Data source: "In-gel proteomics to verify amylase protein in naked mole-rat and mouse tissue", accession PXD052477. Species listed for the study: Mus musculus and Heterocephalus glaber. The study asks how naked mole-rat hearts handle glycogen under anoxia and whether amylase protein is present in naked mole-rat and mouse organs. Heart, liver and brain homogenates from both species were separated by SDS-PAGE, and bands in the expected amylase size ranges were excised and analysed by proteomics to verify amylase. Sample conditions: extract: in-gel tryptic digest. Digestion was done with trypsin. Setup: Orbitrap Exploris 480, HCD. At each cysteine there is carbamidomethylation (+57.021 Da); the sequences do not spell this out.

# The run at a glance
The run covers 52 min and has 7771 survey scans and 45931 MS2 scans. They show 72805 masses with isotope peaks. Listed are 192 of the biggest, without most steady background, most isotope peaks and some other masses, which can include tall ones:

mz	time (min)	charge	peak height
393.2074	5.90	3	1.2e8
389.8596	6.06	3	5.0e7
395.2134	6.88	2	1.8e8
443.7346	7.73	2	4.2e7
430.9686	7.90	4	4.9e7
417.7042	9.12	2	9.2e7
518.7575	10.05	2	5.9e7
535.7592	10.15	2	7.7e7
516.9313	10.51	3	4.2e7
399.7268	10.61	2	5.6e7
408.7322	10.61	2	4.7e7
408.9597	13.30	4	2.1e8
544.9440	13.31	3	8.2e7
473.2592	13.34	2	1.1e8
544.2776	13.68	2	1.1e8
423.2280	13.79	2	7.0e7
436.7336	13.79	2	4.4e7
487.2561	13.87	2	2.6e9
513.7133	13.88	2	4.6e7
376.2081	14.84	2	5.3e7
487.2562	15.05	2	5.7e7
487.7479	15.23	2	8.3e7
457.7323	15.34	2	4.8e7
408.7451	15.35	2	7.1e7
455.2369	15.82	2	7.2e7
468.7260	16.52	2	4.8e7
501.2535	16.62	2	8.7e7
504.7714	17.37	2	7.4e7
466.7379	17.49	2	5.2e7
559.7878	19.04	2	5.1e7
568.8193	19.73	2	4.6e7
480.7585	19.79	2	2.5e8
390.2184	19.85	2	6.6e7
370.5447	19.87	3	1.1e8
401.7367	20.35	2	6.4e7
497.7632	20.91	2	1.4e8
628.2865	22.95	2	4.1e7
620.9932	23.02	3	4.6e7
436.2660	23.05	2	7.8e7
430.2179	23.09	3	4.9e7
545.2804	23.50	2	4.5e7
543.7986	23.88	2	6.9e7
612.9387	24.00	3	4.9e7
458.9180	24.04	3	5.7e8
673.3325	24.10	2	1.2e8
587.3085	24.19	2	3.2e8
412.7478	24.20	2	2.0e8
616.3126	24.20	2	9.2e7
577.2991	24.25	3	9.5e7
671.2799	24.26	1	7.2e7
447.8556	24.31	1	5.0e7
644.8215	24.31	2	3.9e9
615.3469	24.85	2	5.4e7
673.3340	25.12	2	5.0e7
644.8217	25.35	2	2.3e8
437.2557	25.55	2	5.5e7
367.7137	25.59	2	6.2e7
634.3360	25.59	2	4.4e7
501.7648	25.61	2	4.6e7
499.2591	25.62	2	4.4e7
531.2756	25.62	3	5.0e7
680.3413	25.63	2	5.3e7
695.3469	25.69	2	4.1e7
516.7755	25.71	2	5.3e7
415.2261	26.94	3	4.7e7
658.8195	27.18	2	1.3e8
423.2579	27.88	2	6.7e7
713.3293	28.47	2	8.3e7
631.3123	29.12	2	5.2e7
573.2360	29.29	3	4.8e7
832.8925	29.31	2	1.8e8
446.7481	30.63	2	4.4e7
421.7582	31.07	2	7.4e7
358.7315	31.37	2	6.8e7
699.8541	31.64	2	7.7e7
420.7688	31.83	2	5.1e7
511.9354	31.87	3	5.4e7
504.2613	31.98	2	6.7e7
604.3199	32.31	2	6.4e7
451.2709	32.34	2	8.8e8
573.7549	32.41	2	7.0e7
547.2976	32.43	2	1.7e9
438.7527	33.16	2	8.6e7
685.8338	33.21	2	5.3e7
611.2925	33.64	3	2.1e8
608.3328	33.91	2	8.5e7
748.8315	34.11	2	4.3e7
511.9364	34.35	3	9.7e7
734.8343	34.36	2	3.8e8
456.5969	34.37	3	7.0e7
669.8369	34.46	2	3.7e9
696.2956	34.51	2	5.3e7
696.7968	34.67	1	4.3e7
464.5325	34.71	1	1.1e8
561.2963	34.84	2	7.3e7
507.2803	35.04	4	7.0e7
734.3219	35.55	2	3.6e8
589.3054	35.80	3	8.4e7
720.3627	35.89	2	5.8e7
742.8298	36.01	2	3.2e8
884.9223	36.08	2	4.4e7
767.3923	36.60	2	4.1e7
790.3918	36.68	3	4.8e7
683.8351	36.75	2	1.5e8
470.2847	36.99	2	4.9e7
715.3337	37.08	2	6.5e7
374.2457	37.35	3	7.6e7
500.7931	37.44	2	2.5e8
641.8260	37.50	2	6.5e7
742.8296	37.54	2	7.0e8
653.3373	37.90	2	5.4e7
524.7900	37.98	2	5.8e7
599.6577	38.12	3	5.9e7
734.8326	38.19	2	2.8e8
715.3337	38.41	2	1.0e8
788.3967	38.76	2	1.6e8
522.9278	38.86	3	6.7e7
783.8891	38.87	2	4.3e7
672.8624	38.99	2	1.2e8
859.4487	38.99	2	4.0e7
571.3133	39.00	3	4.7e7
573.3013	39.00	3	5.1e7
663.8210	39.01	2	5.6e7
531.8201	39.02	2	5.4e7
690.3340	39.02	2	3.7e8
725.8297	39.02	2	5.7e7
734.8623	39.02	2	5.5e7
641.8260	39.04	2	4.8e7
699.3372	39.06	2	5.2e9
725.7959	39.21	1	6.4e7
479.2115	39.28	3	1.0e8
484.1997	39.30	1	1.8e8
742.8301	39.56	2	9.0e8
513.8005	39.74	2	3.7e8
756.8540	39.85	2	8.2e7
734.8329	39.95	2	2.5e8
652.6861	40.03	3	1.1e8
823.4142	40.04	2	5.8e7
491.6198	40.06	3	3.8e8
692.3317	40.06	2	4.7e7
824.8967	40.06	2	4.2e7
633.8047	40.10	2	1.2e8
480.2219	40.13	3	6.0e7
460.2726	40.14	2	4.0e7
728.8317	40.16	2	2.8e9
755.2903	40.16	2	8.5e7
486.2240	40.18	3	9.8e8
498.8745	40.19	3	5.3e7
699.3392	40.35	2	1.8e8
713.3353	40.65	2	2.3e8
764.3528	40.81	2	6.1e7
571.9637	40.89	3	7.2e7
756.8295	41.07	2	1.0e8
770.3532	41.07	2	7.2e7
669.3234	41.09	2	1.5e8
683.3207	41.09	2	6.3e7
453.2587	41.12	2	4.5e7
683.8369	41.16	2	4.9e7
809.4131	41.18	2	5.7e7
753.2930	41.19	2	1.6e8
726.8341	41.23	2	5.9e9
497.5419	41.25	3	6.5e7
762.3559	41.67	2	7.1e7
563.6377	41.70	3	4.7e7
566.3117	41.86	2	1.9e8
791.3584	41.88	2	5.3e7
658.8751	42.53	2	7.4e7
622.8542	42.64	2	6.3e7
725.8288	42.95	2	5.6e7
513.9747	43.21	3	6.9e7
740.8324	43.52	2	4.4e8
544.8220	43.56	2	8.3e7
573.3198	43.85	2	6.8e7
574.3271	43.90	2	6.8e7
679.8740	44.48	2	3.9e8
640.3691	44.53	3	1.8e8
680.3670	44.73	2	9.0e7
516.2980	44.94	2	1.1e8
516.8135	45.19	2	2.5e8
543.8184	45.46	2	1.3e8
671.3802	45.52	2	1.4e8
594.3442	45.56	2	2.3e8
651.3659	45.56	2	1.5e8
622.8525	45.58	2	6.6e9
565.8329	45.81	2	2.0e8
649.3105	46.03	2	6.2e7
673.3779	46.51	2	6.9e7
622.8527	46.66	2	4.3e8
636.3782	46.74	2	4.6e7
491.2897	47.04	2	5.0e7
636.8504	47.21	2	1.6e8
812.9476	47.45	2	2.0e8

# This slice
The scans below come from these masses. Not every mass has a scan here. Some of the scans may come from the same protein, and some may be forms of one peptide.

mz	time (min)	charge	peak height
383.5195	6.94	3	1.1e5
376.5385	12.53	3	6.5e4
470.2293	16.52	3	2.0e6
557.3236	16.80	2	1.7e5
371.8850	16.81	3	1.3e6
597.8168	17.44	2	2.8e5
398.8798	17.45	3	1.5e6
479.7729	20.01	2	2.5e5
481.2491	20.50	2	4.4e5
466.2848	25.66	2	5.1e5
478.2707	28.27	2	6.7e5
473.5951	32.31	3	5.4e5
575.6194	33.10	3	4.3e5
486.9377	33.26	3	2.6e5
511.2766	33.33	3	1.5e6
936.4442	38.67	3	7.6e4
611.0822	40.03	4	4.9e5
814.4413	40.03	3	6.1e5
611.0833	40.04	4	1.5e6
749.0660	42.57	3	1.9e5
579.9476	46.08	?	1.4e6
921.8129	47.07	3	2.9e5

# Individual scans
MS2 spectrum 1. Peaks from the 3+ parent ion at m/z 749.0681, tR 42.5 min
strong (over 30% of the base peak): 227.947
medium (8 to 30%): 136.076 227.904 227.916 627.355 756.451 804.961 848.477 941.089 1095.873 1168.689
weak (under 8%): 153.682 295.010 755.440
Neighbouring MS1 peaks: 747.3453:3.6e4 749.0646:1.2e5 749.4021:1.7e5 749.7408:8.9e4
Marked peaks:
136.076 immonium Y
627.355 y6+
755.440 y7+
804.961 y15++
848.477 y16++
1168.689 y11+
Interpretation: EGYTVSPETISLNVKGPGLQR
Confidence in the match: 90%
From: Dynamin-like GTPase OPA1, mitochondrial (OPA1, A0A0P6JUR1, Heterocephalus glaber)

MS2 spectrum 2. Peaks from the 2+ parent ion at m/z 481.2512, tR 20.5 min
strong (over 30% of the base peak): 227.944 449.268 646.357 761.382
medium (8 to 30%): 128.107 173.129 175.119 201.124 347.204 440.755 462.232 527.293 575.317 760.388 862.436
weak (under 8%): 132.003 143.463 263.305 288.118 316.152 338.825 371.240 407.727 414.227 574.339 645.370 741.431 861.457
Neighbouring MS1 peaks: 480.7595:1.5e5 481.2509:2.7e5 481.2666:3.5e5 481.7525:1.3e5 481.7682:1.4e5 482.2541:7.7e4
Marked peaks: no assignments
Interpretation: no peptide assigned

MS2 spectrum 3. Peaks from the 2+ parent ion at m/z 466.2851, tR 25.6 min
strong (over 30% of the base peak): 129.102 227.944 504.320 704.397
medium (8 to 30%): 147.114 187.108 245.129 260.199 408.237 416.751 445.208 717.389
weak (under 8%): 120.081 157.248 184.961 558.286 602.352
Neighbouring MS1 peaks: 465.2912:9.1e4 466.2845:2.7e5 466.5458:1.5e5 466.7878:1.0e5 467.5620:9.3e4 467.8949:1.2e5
Marked peaks: no assignments
Interpretation: unassigned

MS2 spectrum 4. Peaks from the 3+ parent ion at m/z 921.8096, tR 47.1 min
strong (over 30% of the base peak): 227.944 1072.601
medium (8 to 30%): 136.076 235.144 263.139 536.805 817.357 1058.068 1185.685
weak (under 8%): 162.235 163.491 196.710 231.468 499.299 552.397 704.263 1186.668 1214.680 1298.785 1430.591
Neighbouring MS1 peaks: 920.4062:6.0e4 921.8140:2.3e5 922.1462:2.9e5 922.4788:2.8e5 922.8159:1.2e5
Marked peaks:
136.076 immonium Y
235.144 a2+
263.139 b2+
536.805 y10++
1072.601 y10+
1185.685 y11+
Interpretation: VYEGSILEADCDILIPAASEKQLTK
Confidence in the match: 60%
Other contenders: something unlisted [40%]
From: Glutamate dehydrogenase 1, mitochondrial (Glud1, P26443, Mus musculus), if the peptide is right

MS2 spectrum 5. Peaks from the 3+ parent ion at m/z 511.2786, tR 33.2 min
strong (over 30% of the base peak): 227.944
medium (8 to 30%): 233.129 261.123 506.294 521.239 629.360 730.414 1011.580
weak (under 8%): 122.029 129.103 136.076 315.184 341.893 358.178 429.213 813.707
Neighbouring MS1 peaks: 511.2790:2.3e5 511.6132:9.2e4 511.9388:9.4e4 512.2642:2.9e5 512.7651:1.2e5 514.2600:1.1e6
Marked peaks:
129.103 y1-H2O+
136.076 immonium Y
233.129 a2+
261.123 b2+
315.184 y5++
358.178 b3+
429.213 int PYPA
506.294 y9++
521.239 b4+
629.360 y5+
730.414 y6+
1011.580 y9+
Interpretation: PYPYPALTPEQKK
Confidence in the match: 90%
From: Fructose-bisphosphate aldolase (Aldoa, A0AAX6QZU9, Heterocephalus glaber)

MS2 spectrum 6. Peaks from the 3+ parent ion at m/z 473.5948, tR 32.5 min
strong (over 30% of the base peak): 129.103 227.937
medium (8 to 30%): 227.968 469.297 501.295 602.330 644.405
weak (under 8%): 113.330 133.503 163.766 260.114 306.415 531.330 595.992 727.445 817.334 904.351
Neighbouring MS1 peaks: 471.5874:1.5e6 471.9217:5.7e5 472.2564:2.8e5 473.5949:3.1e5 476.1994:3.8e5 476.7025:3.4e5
Marked peaks: no assignments
Interpretation: not identified

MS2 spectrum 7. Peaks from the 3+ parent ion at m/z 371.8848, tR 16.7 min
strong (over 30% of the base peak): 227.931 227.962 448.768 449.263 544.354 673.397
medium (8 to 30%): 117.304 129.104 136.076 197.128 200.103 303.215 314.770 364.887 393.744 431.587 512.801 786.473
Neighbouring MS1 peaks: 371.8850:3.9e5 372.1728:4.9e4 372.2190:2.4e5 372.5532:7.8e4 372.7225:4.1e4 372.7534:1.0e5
Marked peaks:
129.104 y1-H2O+
200.103 b2+
303.215 y2+
393.744 y6++
448.768 y7-H2O++
449.263 y7-NH3++
512.801 y8-H2O++
544.354 y4+
673.397 y5+
786.473 y6+
Interpretation: AQQLEQIRK
Confidence in the match: 99%
From: Inositol-3-phosphate synthase 1 (ISYNA1, A0A0N8EUN1, Heterocephalus glaber)

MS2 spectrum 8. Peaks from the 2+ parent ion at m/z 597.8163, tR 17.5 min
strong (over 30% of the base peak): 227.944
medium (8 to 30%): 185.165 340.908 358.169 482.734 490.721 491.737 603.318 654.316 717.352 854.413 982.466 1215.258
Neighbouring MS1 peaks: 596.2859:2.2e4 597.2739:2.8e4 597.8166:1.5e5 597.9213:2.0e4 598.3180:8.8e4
Marked peaks:
185.165 a2+
482.734 y8-H2O++
491.737 y8++
603.318 y5+
717.352 y6+
854.413 y7+
982.466 y8+
Interpretation: VIQHNALEDR
Confidence in the match: 90%
From: Dynamin-like GTPase OPA1, mitochondrial (OPA1, A0A0P6JUR1, Heterocephalus glaber)

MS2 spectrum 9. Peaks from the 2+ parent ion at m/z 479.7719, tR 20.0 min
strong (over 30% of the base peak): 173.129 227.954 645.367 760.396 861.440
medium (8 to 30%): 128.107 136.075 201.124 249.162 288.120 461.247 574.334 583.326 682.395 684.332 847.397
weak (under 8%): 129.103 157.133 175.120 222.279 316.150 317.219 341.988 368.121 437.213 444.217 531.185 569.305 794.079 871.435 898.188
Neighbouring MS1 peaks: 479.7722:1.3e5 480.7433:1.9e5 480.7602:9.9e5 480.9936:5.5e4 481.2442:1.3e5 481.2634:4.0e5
Marked peaks: no assignments
Interpretation: not identified
Seems to contain ions of: VTDALNATR [z=2] - y1+ 175.120, b2+ 201.124, b3+ 316.150, y4+ 461.247, y5+ 574.334, y6+ 645.367, y7+ 760.396, y8+ 861.440

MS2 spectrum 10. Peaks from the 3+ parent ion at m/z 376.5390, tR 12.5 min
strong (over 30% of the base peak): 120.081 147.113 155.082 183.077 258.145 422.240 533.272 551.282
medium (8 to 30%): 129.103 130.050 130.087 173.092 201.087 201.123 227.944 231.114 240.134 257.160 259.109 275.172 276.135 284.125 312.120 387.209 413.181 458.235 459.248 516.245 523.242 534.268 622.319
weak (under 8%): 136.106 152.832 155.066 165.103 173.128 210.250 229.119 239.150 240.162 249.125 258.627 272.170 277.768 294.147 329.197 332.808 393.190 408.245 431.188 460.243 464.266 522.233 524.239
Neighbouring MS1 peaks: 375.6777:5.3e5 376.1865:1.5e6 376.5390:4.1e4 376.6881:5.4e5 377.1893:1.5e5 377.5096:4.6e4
Marked peaks: no assignments
Interpretation: none found

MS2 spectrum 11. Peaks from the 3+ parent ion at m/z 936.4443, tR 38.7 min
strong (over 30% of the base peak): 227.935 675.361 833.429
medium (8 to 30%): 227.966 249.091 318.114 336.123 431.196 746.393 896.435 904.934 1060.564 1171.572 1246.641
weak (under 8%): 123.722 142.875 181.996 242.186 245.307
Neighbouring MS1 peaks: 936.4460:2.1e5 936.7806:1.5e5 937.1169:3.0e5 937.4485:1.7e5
Marked peaks:
249.091 b2+
318.114 b3-H2O+
336.123 b3+
431.196 b4-H2O+
675.361 y5+
746.393 y6+
833.429 y7+
1060.564 y9+
1171.572 y10-NH3+
Interpretation: TM[+15.9949]SIVSYNHLGNNDGQNLSAPQQFR
Confidence in the match: 90%
From: Inositol-3-phosphate synthase 1 (ISYNA1, A0A0N8EUN1, Heterocephalus glaber)

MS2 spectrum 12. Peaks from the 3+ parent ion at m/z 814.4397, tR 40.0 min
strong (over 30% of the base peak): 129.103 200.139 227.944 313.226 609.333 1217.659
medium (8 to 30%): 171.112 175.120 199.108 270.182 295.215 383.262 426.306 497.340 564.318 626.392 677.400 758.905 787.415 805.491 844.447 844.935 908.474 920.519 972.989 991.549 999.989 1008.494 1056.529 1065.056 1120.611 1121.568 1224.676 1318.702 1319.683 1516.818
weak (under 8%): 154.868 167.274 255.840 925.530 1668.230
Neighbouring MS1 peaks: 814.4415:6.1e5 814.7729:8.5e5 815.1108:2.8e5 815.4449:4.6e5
Marked peaks:
171.112 int PT-CO
175.120 y1+
199.108 int PT
200.139 b2+
295.215 b3-H2O+
313.226 b3+
426.306 b4+
497.340 b5+
564.318 y4+
609.333 y10++
626.392 b6+
677.400 y5+
758.905 y13++
787.415 y14++
805.491 y6+
844.447 y15++
908.474 y17++
920.519 y7+
972.989 y18++
991.549 y8+
999.989 y19-NH3++
1008.494 y19++
1056.529 y20-NH3++
1065.056 y20++
1120.611 y9+
1121.568 y21++
1217.659 y10+
1224.676 b13+
1318.702 y11+
1516.818 y13+
Interpretation: AKIIAEGANGPTTPEADKIFLER
Confidence in the match: 99%
From: Glutamate dehydrogenase 1, mitochondrial (Glud1, P26443, Mus musculus)

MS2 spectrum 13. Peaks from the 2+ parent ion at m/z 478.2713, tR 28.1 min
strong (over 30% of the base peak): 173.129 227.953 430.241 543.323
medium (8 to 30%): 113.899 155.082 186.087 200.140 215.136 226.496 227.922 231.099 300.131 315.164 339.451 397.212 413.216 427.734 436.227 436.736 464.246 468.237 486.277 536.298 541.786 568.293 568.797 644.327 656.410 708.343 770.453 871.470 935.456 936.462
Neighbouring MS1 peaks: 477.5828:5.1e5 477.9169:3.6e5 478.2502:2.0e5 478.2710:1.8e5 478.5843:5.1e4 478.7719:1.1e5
Marked peaks:
186.087 b2+
300.131 b3+
413.216 b4+
430.241 y4+
543.323 y5+
656.410 y6+
770.453 y7+
Interpretation: ANNLIPGTR
Confidence in the match: 99%
From: Inositol-3-phosphate synthase 1 (ISYNA1, A0A0N8EUN1, Heterocephalus glaber)

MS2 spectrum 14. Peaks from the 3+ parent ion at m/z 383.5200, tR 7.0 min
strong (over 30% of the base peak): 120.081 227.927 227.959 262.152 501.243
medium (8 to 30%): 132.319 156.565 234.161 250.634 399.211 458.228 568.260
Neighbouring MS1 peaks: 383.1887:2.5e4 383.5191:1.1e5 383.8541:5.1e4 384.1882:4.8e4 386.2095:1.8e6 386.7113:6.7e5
Marked peaks:
120.081 immonium F
250.634 y4++
262.152 y2+
399.211 y3+
501.243 y8++
Interpretation: FSREETHSR
Confidence in the match: 99%
From: Raftlin (Rftn1, A0AAX6RSZ5, Heterocephalus glaber)

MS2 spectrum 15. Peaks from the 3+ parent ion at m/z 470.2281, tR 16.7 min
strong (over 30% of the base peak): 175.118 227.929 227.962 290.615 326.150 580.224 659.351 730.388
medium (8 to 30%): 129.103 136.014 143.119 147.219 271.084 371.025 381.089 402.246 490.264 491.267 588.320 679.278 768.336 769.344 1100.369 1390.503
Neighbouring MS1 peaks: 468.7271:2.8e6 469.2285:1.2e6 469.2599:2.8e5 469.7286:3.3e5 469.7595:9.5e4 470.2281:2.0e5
Marked peaks:
175.118 y1+
290.615 b4++
402.246 y3+
580.224 b4+
588.320 y5+
659.351 y6+
730.388 y7+
Interpretation: RM[+15.9949]M[+15.9949]EVAAADVQR
Confidence in the match: 99%
From: Cytosolic non-specific dipeptidase (Cndp2, Q9D1A2, Mus musculus)

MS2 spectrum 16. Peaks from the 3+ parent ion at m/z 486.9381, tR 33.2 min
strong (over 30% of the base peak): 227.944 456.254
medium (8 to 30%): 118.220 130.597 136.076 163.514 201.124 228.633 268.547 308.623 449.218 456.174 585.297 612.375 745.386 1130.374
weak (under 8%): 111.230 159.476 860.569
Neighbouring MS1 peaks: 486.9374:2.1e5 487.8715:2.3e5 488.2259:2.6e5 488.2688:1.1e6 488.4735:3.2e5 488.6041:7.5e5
Marked peaks:
136.076 immonium Y
228.633 y4++
456.254 y4+
585.297 y5+
612.375 b6+
Interpretation: KVAVVDYVEPSPR
Confidence in the match: 90%
From: thioredoxin-disulfide reductase (NADPH) (Txnrd2, A0AAX6P4E4, Heterocephalus glaber)

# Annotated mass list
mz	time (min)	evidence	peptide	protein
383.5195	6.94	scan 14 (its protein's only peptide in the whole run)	FSREETHSR	Rftn1 (rests on one peptide)
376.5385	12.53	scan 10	unknown	-
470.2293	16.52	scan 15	RM[+15.9949]M[+15.9949]EVAAADVQR	Cndp2
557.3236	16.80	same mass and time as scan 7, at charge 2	AQQLEQIRK	ISYNA1
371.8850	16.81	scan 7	AQQLEQIRK	ISYNA1
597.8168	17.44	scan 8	VIQHNALEDR	OPA1
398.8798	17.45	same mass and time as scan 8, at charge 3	VIQHNALEDR	OPA1
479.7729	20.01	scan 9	unknown	-
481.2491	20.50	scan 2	unknown	-
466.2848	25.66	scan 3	unknown	-
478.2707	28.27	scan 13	ANNLIPGTR	ISYNA1
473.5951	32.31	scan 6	unknown	-
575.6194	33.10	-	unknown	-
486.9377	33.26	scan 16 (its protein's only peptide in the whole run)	KVAVVDYVEPSPR	Txnrd2 (rests on one peptide)
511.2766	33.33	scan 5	PYPYPALTPEQKK	Aldoa
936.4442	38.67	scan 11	TM[+15.9949]SIVSYNHLGNNDGQNLSAPQQFR	ISYNA1
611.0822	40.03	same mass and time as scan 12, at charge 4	AKIIAEGANGPTTPEADKIFLER	Glud1
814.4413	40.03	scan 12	AKIIAEGANGPTTPEADKIFLER	Glud1
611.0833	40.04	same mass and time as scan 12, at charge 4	AKIIAEGANGPTTPEADKIFLER	Glud1
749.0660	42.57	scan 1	EGYTVSPETISLNVKGPGLQR	OPA1
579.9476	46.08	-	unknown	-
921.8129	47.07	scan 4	VYEGSILEADCDILIPAASEKQLTK (uncertain)	Glud1, if the peptide is right

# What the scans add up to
- Scans 1 and 8: 2 peptides of Dynamin-like GTPase OPA1, mitochondrial (OPA1, A0A0P6JUR1, Heterocephalus glaber). These scans cover residues 428-448 and 779-788 of its 1015 residues.
- Scans 7, 11 and 13: 3 peptides of Inositol-3-phosphate synthase 1 (ISYNA1, A0A0N8EUN1, Heterocephalus glaber). These scans cover residues 192-209 and 326-350 of its 558 residues.